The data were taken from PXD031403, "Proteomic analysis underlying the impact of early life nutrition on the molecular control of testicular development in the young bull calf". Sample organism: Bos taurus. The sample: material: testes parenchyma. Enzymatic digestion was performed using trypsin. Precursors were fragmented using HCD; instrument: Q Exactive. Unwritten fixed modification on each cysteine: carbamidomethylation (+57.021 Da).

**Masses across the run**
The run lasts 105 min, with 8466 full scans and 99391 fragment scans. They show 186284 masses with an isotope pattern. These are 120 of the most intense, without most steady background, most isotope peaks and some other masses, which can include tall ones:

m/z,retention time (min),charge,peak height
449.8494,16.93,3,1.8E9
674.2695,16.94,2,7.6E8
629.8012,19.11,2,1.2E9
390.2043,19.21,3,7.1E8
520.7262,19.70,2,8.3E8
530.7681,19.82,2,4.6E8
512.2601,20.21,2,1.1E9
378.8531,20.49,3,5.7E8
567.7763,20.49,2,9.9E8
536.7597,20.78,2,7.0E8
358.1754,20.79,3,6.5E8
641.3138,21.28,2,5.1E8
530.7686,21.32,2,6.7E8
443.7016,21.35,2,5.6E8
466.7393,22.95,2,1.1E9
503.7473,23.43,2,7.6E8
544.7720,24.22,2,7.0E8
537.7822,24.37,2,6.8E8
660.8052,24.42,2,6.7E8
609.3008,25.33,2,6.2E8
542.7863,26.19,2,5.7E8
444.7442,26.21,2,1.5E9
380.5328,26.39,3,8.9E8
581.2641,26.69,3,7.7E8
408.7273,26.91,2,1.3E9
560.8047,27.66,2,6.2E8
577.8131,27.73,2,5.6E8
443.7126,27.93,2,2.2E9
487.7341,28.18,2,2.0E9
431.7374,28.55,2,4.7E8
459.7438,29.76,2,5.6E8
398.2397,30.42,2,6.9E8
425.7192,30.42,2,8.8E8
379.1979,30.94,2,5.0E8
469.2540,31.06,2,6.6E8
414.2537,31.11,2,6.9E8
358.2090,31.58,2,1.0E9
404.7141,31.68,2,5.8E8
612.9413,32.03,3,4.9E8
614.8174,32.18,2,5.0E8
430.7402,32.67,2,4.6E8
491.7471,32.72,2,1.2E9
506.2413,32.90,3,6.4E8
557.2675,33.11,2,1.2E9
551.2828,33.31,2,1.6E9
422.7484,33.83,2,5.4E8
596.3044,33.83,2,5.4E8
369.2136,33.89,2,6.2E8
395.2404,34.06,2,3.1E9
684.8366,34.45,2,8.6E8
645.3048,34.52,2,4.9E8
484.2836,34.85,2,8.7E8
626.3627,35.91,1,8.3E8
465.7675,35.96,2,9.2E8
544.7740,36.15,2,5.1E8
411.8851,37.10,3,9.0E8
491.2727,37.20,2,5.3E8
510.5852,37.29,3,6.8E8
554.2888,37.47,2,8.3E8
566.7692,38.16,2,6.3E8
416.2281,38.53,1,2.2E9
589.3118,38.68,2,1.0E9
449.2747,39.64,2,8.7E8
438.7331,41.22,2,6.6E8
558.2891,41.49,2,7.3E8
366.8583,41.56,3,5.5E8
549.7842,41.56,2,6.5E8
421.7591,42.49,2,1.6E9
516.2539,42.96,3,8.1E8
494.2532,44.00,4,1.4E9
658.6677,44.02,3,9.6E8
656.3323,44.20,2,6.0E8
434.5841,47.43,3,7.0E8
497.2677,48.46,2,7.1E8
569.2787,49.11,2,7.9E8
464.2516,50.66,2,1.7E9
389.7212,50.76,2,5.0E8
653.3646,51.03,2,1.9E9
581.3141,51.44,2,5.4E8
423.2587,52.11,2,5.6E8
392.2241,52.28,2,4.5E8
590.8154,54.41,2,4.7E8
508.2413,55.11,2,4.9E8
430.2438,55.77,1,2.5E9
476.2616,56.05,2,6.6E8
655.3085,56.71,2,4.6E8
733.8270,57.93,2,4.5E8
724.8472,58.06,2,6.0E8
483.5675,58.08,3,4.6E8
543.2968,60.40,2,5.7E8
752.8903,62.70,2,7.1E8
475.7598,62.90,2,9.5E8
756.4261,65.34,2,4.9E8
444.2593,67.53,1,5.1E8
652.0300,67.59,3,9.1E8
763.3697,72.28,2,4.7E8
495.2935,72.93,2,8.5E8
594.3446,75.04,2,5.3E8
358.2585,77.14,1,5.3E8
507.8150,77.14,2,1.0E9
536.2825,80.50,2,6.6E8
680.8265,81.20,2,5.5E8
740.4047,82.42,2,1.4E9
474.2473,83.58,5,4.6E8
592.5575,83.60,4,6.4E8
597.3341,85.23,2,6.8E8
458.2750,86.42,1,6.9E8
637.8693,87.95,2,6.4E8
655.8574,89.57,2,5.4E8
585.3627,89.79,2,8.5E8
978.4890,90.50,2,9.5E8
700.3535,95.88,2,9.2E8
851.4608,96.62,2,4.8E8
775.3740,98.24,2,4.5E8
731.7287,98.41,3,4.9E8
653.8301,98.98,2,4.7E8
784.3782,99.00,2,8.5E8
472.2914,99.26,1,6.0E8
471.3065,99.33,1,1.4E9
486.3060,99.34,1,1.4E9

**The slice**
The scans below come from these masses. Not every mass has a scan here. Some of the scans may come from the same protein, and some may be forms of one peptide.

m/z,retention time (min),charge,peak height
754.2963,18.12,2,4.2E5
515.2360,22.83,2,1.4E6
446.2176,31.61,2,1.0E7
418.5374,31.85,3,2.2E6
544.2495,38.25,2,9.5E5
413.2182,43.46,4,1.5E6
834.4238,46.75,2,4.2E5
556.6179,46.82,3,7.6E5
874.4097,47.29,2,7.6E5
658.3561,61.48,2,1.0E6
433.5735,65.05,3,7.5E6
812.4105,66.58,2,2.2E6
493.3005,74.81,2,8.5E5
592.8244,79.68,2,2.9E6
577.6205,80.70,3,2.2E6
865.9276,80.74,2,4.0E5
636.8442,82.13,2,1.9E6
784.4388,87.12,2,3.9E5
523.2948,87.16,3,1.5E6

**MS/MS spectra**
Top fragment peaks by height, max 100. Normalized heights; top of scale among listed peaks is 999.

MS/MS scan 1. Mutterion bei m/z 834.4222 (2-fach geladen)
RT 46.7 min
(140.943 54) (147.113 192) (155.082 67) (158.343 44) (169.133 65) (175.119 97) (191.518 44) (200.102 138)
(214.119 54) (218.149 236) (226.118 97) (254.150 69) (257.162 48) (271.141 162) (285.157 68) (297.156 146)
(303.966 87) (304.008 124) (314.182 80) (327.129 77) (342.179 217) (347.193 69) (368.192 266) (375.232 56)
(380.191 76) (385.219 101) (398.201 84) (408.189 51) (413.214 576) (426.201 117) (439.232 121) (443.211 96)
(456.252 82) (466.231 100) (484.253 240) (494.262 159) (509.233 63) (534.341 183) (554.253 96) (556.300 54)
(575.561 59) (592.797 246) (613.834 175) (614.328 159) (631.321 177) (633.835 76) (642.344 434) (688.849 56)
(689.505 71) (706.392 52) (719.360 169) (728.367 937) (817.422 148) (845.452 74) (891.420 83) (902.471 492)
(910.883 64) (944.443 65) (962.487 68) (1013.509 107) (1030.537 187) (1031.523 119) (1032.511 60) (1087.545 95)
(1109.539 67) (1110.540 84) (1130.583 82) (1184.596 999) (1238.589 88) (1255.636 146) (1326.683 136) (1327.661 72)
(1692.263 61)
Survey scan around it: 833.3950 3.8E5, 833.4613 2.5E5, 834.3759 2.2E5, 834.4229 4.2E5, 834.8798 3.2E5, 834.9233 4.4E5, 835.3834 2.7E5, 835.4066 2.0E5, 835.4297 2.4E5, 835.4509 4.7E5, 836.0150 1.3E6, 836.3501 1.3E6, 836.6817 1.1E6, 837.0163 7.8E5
Explained peaks: 147.113 y1, 1087.545 y9, 1184.596 y10, 592.797 y10++, 1255.636 y11, 1326.683 y12, 200.102 b3, 271.141 b4, 342.179 b5, 413.214 b6, 484.253 b7, 1238.589 y11-NH3, 314.182 a5, 385.219 a6, 214.119 int. AAA, 285.157 int. AAAA, 380.191 int. EHL
Peptide call: GAAAAAAPPETSEHLFK
Confidence: very likely, 90%
From: RAB32, member RAS oncogene family (RAB32, E1BA60)

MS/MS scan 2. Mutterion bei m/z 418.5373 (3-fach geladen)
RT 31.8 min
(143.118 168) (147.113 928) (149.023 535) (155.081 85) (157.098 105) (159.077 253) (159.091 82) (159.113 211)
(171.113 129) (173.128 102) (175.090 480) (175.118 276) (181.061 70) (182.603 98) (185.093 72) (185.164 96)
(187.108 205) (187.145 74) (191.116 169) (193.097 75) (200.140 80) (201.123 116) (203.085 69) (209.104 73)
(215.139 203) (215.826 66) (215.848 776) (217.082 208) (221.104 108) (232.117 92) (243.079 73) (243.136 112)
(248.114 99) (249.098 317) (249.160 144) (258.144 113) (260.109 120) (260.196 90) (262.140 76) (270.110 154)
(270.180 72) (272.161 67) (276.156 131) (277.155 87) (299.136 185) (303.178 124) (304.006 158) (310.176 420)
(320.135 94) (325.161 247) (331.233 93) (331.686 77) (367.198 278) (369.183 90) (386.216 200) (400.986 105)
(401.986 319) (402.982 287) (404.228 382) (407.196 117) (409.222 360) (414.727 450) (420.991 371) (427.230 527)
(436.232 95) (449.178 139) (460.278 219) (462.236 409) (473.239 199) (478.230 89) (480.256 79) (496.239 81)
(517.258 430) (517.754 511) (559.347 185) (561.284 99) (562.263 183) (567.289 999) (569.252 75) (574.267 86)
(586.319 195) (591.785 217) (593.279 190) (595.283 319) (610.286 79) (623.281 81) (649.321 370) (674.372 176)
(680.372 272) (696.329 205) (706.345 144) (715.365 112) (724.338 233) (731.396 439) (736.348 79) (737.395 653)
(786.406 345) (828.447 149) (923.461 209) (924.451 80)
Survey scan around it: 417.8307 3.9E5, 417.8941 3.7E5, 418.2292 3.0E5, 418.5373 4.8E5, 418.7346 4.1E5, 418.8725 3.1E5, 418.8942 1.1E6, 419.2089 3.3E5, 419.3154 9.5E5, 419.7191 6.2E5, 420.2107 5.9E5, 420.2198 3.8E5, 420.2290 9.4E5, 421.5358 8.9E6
Explained peaks: 147.113 y1, 310.176 y2, 473.239 y3, 586.319 y4, 715.365 y5, 786.406 y6, 923.461 y7, 462.236 y7++, 591.785 y9++, 203.085 b2, 517.258 y8-H2O++, 517.754 y8-NH3++, 175.090 a2
Peptide call: AMQHAEIYYK
Confidence: near certain, 99%
From: Polysaccharide biosynthesis domain containing 1 (PBDC1, F1MV85)
Probable co-eluting peptide: VGIYTGAR, charge 2, m/z 418.73; its peaks: 157.098 b2, 175.118 y1, 270.180 b3, 303.178 y3, 404.228 y4, 567.289 y5, 680.372 y6, 737.395 y7

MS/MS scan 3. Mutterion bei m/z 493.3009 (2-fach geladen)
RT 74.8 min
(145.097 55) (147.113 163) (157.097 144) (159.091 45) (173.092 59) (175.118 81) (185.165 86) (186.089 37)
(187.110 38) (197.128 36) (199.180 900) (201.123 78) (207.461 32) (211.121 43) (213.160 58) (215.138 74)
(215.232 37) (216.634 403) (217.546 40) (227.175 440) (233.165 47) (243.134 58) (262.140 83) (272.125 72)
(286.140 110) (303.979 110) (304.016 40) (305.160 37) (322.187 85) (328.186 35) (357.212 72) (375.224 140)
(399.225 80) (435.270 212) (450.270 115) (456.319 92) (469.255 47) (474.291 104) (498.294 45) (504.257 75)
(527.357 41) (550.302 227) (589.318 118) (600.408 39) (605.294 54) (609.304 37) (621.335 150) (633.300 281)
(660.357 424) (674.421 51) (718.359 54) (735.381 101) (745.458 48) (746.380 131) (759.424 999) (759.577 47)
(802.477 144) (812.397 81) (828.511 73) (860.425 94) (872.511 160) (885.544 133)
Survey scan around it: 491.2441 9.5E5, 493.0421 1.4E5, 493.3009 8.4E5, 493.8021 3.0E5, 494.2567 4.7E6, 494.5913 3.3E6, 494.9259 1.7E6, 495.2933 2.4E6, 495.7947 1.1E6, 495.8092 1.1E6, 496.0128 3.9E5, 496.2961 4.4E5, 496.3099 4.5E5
Explained peaks: 147.113 y1, 262.140 y2, 375.224 y3, 474.291 y4, 589.318 y5, 660.357 y6, 759.424 y7, 872.511 y8, 227.175 b2, 357.212 y3-H2O, 199.180 a2, 185.165 int. LV-CO, 213.160 int. LV, 286.140 int. VAD, 328.186 int. DVL, 399.225 int. LVAD
Peptide call: LLVADVLDK
Confidence: near certain, 99%
From: Interferon-induced helicase C domain-containing protein 1 (A0A5H2Q774)

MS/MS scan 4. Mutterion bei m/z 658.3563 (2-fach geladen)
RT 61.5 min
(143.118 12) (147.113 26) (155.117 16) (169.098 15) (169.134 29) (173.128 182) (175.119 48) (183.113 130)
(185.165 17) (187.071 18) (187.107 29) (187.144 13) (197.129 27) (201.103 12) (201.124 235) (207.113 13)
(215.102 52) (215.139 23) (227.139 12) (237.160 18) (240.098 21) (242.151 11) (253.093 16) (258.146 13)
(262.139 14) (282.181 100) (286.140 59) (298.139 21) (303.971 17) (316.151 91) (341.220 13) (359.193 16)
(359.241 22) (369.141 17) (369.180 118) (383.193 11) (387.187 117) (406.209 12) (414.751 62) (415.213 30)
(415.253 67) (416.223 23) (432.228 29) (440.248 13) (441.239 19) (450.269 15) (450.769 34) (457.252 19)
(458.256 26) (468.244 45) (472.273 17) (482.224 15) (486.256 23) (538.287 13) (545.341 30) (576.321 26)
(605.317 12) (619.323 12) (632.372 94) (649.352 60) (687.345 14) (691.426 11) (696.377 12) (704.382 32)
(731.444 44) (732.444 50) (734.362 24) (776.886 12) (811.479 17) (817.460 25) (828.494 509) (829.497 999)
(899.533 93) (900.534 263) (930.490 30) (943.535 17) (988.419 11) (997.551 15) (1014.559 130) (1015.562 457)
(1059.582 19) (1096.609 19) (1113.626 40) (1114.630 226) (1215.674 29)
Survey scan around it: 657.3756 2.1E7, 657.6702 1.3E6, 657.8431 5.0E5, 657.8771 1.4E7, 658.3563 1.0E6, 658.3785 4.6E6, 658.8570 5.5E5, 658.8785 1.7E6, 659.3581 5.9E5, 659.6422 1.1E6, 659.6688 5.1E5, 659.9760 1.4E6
Explained peaks: 147.113 y1, 406.209 y3, 576.321 y5, 704.382 y6, 817.460 y7, 1059.582 y9, 687.345 y6-NH3, 240.098 b2-NH3, 369.141 b3-NH3, 482.224 b4-NH3, 649.352 p-H2O++
Peptide call: QQELIQGICVK
Confidence: likely, 70%
Could also be: MAVDAAVDGVVIR (long shot, 5%)
More than one peptide fits the precursor and some of the fragments.
From: Sideroflexin-2 (SFXN2, Q5EA43), if the peptide is right
Probable co-eluting peptide: VTVDAPVSSVALR, charge 2, m/z 657.38; its peaks: 175.119 y1, 201.124 b2, 359.241 y3, 486.256 b5, 545.341 y5, 632.372 y6, 731.444 y7, 828.494 y8, 899.533 y9, 1014.559 y10, 1113.626 y11

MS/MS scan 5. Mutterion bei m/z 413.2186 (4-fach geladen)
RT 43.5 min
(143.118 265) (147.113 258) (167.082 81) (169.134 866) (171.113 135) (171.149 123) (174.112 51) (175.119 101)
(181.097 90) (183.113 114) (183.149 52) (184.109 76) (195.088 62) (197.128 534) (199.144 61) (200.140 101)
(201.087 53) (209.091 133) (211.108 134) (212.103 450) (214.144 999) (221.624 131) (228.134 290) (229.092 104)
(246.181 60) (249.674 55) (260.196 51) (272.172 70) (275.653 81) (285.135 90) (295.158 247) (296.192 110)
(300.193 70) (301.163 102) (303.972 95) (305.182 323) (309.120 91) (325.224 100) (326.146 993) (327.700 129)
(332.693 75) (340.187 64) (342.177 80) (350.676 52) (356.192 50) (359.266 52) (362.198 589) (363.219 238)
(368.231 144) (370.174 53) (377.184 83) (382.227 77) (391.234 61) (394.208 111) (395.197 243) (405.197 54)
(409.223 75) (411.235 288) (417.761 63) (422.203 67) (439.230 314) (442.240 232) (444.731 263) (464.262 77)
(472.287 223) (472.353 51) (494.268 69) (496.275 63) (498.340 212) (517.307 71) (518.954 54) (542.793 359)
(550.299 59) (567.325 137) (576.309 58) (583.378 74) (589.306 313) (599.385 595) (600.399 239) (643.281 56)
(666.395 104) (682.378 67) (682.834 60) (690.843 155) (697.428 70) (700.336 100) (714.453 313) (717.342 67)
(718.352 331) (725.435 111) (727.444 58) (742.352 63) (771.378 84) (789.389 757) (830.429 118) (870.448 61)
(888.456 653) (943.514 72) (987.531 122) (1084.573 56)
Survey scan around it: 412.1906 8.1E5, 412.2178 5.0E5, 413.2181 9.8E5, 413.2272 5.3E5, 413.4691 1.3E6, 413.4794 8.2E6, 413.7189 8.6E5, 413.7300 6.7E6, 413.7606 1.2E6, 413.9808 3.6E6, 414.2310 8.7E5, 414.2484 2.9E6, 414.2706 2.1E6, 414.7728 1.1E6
Explained peaks: 175.119 y1, 717.342 y5, 830.429 y6, 943.514 y7, 576.309 y9++, 690.843 y11++, 171.113 b2, 143.118 a2
Peptide call: VAVNDAHLLQYNHR
Confidence: very likely, 90%
From: Galectin (LGALS3, A6QLZ0)

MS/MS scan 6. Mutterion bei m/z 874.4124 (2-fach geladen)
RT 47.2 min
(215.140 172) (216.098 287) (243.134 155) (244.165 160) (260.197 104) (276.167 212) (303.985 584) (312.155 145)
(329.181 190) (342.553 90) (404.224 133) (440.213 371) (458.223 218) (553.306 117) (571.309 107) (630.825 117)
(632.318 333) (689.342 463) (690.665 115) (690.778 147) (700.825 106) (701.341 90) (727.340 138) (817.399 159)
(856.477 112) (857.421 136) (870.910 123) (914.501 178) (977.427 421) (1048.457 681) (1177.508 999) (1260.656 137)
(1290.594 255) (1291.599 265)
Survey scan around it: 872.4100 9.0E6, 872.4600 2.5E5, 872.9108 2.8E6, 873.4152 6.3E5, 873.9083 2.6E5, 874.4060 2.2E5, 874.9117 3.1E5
Explained peaks: 276.167 y2, 404.224 y3, 632.318 y5, 689.342 y6, 817.399 y7, 977.427 y8, 1048.457 y9, 1177.508 y10, 1290.594 y11, 243.134 b2, 458.223 b4, 571.309 b5, 700.825 y12-H2O++, 312.155 b3-H2O, 440.213 b4-H2O, 215.140 a2, 216.098 int. SQ, 329.181 int. LSQ, 1291.599 y11 13C
Peptide call: ELSQIEACQGPMQTR
Confidence: near certain, 99%
From: Importin 9 (IPO9, G5E567)

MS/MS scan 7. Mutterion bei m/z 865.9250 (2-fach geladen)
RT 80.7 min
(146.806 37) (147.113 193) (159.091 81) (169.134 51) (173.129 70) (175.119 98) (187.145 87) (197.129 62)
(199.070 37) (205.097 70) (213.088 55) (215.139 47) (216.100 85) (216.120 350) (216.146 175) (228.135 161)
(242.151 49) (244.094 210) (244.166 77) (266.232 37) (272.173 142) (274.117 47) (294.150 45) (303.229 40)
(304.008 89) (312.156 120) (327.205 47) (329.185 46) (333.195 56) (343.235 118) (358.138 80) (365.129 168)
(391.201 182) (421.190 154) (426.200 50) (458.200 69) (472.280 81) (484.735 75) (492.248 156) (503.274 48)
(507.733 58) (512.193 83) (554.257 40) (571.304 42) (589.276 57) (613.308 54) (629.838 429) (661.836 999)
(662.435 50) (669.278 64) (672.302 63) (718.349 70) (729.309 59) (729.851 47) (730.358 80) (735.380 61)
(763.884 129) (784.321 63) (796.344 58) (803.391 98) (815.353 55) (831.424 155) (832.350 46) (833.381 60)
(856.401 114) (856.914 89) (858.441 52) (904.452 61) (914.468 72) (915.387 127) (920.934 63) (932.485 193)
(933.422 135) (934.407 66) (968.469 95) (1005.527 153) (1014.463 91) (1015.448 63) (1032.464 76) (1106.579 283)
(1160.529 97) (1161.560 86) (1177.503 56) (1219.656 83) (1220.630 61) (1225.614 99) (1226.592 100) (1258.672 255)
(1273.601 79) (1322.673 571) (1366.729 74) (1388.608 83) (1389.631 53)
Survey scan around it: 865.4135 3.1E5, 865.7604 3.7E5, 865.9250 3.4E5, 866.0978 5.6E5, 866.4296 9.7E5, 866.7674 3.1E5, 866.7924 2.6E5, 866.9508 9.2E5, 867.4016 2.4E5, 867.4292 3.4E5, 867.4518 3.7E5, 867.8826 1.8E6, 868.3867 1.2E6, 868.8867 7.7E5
Explained peaks: 147.113 y1, 343.235 y3, 472.280 y4, 730.358 y6, 1005.527 y8, 503.274 y8++, 1106.579 y9, 1219.656 y10, 1366.729 y11, 763.884 y12++, 205.097 b2, 365.129 b3, 512.193 b4, 1388.608 b11, 492.248 b8-H2O++, 856.914 p-H2O++
Peptide call: GFCFITFKEEEPVK
Confidence: near certain, 99%
From: Heterogeneous nuclear ribonucleoprotein D0 (HNRNPD, A0A3Q1M8I4)

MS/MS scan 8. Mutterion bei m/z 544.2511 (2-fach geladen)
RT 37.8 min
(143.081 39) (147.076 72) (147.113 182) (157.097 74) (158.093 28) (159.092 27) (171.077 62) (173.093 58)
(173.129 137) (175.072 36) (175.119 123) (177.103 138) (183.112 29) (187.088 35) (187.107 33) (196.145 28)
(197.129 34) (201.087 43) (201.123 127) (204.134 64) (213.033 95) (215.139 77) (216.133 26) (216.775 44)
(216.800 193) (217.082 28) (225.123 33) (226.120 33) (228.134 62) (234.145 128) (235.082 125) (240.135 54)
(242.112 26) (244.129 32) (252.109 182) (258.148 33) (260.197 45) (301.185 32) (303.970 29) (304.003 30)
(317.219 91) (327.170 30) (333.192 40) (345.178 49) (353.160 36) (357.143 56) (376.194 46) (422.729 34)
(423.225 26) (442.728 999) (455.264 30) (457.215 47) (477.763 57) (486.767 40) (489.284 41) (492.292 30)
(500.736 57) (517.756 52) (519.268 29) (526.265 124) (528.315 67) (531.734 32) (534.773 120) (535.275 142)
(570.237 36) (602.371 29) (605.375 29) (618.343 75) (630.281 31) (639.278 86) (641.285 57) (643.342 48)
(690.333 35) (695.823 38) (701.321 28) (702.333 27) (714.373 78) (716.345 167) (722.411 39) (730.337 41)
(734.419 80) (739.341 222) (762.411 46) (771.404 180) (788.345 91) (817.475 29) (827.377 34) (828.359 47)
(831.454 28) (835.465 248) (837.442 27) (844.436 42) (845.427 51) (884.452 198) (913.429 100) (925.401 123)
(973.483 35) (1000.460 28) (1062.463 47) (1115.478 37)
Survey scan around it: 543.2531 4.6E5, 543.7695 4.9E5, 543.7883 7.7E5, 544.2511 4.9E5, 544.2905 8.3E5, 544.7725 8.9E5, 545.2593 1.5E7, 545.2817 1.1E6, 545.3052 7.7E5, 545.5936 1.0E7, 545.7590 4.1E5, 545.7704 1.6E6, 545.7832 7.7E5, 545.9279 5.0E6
Explained peaks: 147.113 y1, 333.192 y2, 519.268 y3, 913.429 y7, 457.215 y7++, 1000.460 y8, 500.736 y8++, 175.072 b2, 147.076 a2, 159.092 imm W
Peptide call: SSGAEHWWK
Confidence: very likely, 90%
From: Importin 9 (IPO9, G5E567)

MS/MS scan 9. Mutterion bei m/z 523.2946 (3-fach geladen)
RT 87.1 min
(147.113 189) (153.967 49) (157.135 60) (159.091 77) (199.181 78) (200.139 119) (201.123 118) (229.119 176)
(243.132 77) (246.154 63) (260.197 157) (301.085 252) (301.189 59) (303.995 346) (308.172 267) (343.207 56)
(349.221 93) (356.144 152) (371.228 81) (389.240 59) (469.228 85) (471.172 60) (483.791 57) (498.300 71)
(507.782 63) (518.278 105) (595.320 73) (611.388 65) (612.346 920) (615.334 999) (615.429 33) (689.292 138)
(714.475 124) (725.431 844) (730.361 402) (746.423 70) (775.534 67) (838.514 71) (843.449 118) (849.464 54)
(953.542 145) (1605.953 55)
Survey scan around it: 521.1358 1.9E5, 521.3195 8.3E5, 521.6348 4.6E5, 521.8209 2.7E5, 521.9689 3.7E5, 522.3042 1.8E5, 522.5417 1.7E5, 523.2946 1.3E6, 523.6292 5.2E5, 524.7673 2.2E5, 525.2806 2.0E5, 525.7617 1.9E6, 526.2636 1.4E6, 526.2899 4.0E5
Explained peaks: 147.113 y1, 260.197 y2, 389.240 y3, 518.278 y4, 615.334 y5, 308.172 y5++, 730.361 y6, 843.449 y7, 612.346 b5, 725.431 b6, 838.514 b7, 953.542 b8, 371.228 y3-H2O, 595.320 b5-NH3, 200.139 a2, 201.123 int. ID-CO, 229.119 int. ID, 243.132 int. EL, 356.144 int. PEE, 469.228 int. PEEL, 471.172 int. DPEE, 498.300 int. LRID
Peptide call: NLRIDILDPEELK
Confidence: near certain, 99%
From: Polysaccharide biosynthesis domain containing 1 (PBDC1, F1MV85)

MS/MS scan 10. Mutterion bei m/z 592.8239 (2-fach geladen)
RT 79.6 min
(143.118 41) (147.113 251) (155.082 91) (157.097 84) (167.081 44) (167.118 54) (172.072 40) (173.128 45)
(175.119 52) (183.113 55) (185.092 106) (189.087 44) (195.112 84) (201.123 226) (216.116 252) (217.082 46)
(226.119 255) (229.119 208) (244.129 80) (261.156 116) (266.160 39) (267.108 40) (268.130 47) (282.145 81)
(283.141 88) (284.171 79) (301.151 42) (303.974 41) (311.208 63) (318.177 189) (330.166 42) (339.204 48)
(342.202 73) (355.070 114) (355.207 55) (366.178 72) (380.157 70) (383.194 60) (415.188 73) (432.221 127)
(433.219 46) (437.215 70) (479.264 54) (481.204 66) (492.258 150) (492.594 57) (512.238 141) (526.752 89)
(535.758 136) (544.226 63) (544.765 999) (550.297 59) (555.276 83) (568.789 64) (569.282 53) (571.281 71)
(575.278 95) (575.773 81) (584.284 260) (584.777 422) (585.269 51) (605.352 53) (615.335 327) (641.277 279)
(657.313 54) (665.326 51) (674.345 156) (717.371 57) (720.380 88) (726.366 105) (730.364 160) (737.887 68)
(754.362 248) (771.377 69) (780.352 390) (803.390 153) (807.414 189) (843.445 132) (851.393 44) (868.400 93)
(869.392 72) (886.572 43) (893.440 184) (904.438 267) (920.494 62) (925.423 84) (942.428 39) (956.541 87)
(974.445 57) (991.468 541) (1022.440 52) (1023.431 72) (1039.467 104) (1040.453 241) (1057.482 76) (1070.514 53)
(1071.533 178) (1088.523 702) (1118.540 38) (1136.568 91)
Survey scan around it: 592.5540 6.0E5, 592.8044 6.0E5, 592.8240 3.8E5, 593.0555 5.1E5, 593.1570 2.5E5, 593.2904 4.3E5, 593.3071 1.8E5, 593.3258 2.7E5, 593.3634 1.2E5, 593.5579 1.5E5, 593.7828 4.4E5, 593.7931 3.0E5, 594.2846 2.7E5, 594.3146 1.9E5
Against scan 9, this peptide measures about 383.23 Da lighter. Shared peaks include scan 9's y1, y5, y6 and y7. Shifted by that mass: scan 9's b5 to 229.119 (b2 here), b6 to 342.202 (b3 here).
Explained peaks: 147.113 y1, 615.335 y5, 730.364 y6, 843.445 y7, 956.541 y8, 229.119 b2, 342.202 b3, 201.123 a2
Peptide call: IDILDPEELK
Confidence: very likely, 90%
From: Polysaccharide biosynthesis domain containing 1 (PBDC1, F1MV85)
Probable co-eluting peptide: AVEHLDDLPGALSELSDLHAHK, charge 4, m/z 592.55; its peaks: 284.171 y2, 355.207 y3, 437.215 b4, 550.297 b5, 605.352 y5, 665.326 b6, 720.380 y6, 780.352 b7, 807.414 y7, 893.440 b8, 920.494 y8, 1136.568 y10

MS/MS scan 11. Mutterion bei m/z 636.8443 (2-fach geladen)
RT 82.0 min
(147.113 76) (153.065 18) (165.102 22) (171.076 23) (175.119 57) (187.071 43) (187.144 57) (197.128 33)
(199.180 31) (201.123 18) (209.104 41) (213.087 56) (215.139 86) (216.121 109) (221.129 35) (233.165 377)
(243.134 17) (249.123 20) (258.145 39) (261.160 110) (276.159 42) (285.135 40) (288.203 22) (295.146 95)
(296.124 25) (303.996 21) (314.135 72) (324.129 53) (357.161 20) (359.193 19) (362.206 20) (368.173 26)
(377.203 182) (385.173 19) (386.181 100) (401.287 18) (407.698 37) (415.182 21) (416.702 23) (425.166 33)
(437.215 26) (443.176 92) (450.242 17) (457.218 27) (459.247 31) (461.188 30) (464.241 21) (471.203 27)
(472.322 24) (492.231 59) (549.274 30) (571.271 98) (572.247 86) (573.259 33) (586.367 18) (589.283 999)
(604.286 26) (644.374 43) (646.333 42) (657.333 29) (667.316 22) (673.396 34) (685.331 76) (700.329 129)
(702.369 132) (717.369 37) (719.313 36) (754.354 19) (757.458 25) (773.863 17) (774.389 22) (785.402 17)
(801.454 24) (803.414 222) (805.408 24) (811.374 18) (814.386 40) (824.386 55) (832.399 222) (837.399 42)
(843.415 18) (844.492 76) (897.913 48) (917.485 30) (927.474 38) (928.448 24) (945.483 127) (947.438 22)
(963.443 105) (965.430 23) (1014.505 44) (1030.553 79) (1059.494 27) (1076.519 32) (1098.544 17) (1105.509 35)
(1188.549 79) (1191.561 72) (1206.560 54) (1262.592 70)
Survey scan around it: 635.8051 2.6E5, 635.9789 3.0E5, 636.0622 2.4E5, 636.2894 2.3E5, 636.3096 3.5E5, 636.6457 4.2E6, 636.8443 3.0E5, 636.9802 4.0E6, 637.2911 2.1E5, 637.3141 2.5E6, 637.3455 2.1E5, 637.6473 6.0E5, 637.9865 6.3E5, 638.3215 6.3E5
Explained peaks: 175.119 y1, 288.203 y2, 401.287 y3, 644.374 y5, 757.458 y6, 844.492 y7, 1030.553 y9, 243.134 b2, 215.139 a2
Peptide call: ELGESLDQILR
Confidence: very likely, 90%
From: Importin 9 (IPO9, G5E567)
Probable co-eluting peptide: LFTFHADICTLPDTEK, charge 3, m/z 636.65; its peaks: 147.113 y1, 261.160 b2, 362.206 b3, 377.203 y3, 492.231 y4, 589.283 y5, 646.333 b5, 702.369 y6, 717.369 b6, 803.414 y7, 832.399 b7, 945.483 b8, 963.443 y8, 1105.509 b9, 1191.561 y10, 1206.560 b10, 1262.592 y11

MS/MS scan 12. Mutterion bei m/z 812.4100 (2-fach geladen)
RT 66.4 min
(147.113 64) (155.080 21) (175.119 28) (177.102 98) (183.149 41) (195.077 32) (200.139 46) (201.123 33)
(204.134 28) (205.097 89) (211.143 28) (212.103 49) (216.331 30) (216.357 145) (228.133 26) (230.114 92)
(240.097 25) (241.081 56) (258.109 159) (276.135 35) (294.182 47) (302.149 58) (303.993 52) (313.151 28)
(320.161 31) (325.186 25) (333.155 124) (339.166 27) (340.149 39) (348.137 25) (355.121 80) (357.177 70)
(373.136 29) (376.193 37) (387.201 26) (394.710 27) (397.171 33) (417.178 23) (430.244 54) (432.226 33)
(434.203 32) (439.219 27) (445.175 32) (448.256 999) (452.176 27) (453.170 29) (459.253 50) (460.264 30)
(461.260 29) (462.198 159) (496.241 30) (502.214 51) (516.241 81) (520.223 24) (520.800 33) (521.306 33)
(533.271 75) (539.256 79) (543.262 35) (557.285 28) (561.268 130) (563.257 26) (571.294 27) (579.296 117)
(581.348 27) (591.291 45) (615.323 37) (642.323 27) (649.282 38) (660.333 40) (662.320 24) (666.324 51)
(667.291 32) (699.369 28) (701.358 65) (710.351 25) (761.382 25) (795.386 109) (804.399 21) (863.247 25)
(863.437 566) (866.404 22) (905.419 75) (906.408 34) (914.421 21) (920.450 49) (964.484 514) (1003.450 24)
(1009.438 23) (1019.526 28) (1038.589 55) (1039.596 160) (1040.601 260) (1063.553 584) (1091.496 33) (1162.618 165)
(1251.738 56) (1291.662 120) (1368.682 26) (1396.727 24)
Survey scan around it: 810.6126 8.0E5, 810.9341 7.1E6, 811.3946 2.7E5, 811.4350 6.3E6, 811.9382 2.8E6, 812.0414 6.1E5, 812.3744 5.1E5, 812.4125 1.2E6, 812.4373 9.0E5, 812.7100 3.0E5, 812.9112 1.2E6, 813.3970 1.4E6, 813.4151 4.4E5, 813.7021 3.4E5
Explained peaks: 175.119 y1, 376.193 y3, 539.256 y4, 863.437 y7, 432.226 y7++, 964.484 y8, 1063.553 y9, 1162.618 y10, 1291.662 y11, 205.097 b2, 333.155 b3, 462.198 b4, 561.268 b5, 660.333 b6, 761.382 b7, 701.358 y12-H2O++, 445.175 b4-NH3, 642.323 b6-H2O, 177.102 a2, 434.203 a4, 533.271 a5, 313.151 int. TPN, 325.186 int. PNI, 339.166 int. QEV-H2O, 357.177 int. QEV
Peptide call: GFQEVVTPNIYNSR
Confidence: near certain, 99%
From: Threonine--tRNA ligase 1, cytoplasmic (TARS1, Q3ZBV8)

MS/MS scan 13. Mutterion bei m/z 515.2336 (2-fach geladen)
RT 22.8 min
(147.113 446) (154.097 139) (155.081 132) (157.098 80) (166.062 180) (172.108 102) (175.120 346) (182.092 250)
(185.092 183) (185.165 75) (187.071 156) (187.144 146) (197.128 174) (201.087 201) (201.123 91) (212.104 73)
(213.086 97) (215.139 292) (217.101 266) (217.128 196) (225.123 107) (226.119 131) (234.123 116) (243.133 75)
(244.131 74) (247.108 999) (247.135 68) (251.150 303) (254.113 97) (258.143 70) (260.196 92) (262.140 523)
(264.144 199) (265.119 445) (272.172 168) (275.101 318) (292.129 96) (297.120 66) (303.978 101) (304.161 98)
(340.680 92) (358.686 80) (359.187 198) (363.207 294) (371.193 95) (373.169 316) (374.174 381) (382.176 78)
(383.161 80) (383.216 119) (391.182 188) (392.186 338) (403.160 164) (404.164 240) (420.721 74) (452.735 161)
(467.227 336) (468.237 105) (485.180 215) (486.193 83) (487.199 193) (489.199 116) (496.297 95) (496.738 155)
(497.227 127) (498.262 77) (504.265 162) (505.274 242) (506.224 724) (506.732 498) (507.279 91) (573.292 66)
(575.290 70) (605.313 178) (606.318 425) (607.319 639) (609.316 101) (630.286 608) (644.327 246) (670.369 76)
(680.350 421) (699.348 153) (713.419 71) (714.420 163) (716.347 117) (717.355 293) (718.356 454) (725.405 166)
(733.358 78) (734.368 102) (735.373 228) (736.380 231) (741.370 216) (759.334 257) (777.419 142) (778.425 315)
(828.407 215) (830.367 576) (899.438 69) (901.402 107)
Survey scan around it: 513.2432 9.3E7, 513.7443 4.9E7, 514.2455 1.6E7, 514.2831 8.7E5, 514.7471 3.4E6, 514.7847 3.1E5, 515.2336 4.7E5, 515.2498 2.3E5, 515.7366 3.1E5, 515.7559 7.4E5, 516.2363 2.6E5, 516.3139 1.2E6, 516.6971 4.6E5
Explained peaks: 175.120 y1, 304.161 y2, 467.227 y3, 630.286 y4, 759.334 y5, 830.367 y6, 901.402 y7, 182.092 b2-H2O, 254.113 b3-NH3, 382.176 b4-H2O, 383.161 b4-NH3, 172.108 a2, 506.224 p-H2O++
Peptide call: QAAEYYER
Confidence: near certain, 99%
From: Interferon-induced protein with tetratricopeptide repeats 5 (IFIT5, Q17QZ9)

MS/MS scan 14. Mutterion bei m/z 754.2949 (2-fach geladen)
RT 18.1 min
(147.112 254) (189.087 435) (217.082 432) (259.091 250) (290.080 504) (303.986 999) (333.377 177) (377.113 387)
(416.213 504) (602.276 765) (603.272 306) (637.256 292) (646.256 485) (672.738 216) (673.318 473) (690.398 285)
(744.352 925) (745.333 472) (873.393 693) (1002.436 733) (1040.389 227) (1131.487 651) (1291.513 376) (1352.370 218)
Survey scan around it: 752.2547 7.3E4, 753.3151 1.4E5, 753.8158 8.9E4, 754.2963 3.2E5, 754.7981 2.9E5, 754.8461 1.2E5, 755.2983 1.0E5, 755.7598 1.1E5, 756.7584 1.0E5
Explained peaks: 147.112 y1, 416.213 y4, 602.276 y6, 673.318 y7, 744.352 y8, 873.393 y9, 1002.436 y10, 1131.487 y11, 1291.513 y12, 646.256 y12++, 217.082 b2, 377.113 b3, 637.256 y12-H2O++, 189.087 a2, 259.091 int. EE, 290.080 int. EC
Peptide call: SECEEEAAGEGPDK
Confidence: near certain, 99%
From: Nuclear receptor corepressor 2 (NCOR2, A0A3Q1MY21)

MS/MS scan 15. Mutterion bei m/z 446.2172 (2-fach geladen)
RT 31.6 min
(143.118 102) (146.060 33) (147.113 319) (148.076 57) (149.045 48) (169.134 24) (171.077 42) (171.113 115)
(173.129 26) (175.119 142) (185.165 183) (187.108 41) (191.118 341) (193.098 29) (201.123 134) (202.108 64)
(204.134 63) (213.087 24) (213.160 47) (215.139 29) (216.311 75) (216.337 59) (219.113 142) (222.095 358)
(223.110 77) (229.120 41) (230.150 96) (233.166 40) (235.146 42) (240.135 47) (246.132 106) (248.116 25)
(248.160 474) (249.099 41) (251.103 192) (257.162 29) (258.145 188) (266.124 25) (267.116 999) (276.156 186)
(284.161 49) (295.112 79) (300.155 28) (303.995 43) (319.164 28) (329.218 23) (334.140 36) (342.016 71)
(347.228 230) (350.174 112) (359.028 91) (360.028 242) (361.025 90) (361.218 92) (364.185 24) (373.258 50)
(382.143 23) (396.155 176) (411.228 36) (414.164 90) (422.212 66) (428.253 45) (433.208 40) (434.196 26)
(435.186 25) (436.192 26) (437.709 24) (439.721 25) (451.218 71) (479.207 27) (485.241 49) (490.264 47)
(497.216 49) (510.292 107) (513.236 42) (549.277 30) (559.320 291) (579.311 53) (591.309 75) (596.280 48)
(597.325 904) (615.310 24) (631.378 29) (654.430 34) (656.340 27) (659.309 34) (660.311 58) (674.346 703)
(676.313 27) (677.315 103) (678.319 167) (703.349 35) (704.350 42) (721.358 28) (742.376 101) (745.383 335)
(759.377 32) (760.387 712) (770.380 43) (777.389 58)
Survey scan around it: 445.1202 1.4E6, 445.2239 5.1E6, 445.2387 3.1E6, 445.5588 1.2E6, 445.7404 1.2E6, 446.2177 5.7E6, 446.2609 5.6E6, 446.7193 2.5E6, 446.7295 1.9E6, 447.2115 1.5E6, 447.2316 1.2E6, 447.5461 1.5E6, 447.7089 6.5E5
Explained peaks: 147.113 y1, 248.160 y2, 347.228 y3, 510.292 y4, 597.325 y5, 760.387 y6, 295.112 b2, 382.143 b3, 230.150 y2-H2O, 329.218 y3-H2O, 579.311 y5-H2O, 742.376 y6-H2O, 267.116 a2, 437.709 p-NH3++, 364.185 int. YVT, 396.155 int. YSY-H2O, 414.164 int. YSY, 451.218 int. SYVT, 513.236 int. YSYV
Peptide call: MYSYVTK
Confidence: near certain, 99%
From: S-formylglutathione hydrolase (ESD, Q08E20)
Probable co-eluting peptide: FADGEVVR, charge 2, m/z 446.73; its peaks: 175.119 y1, 219.113 b2, 334.140 b3, 373.258 y3, 559.320 y5, 674.346 y6, 745.383 y7

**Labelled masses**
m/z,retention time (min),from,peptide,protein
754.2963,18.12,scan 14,SECEEEAAGEGPDK,NCOR2
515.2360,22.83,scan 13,QAAEYYER,IFIT5
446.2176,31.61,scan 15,MYSYVTK,ESD
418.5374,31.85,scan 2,AMQHAEIYYK,PBDC1
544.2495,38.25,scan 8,SSGAEHWWK,IPO9
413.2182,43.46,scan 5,VAVNDAHLLQYNHR,LGALS3
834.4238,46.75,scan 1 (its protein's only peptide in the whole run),GAAAAAAPPETSEHLFK,RAB32 (rests on one peptide)
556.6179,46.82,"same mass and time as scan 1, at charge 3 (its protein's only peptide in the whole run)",GAAAAAAPPETSEHLFK,RAB32 (rests on one peptide)
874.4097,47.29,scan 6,ELSQIEACQGPMQTR,IPO9
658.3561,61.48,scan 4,QQELIQGICVK (uncertain),"SFXN2, if the peptide is right"
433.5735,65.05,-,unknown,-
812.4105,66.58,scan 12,GFQEVVTPNIYNSR,TARS1
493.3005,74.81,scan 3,LLVADVLDK,Interferon-induced helicase C domain-containing protein 1 (A0A5H2Q774)
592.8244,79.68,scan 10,IDILDPEELK,PBDC1
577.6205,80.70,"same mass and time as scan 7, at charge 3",GFCFITFKEEEPVK,HNRNPD
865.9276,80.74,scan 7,GFCFITFKEEEPVK,HNRNPD
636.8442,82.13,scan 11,ELGESLDQILR,IPO9
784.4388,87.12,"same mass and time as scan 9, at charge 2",NLRIDILDPEELK,PBDC1
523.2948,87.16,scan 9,NLRIDILDPEELK,PBDC1

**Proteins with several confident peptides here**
- Scans 2, 9 and 10: 3 peptides of Polysaccharide biosynthesis domain containing 1 (PBDC1, F1MV85). These scans cover residues 43-52 and 81-93 of its 219 residues.
- Scans 6, 8 and 11: 3 peptides of Importin 9 (IPO9, G5E567). These scans cover residues 436-444, 631-645 and 776-786 of its 1041 residues.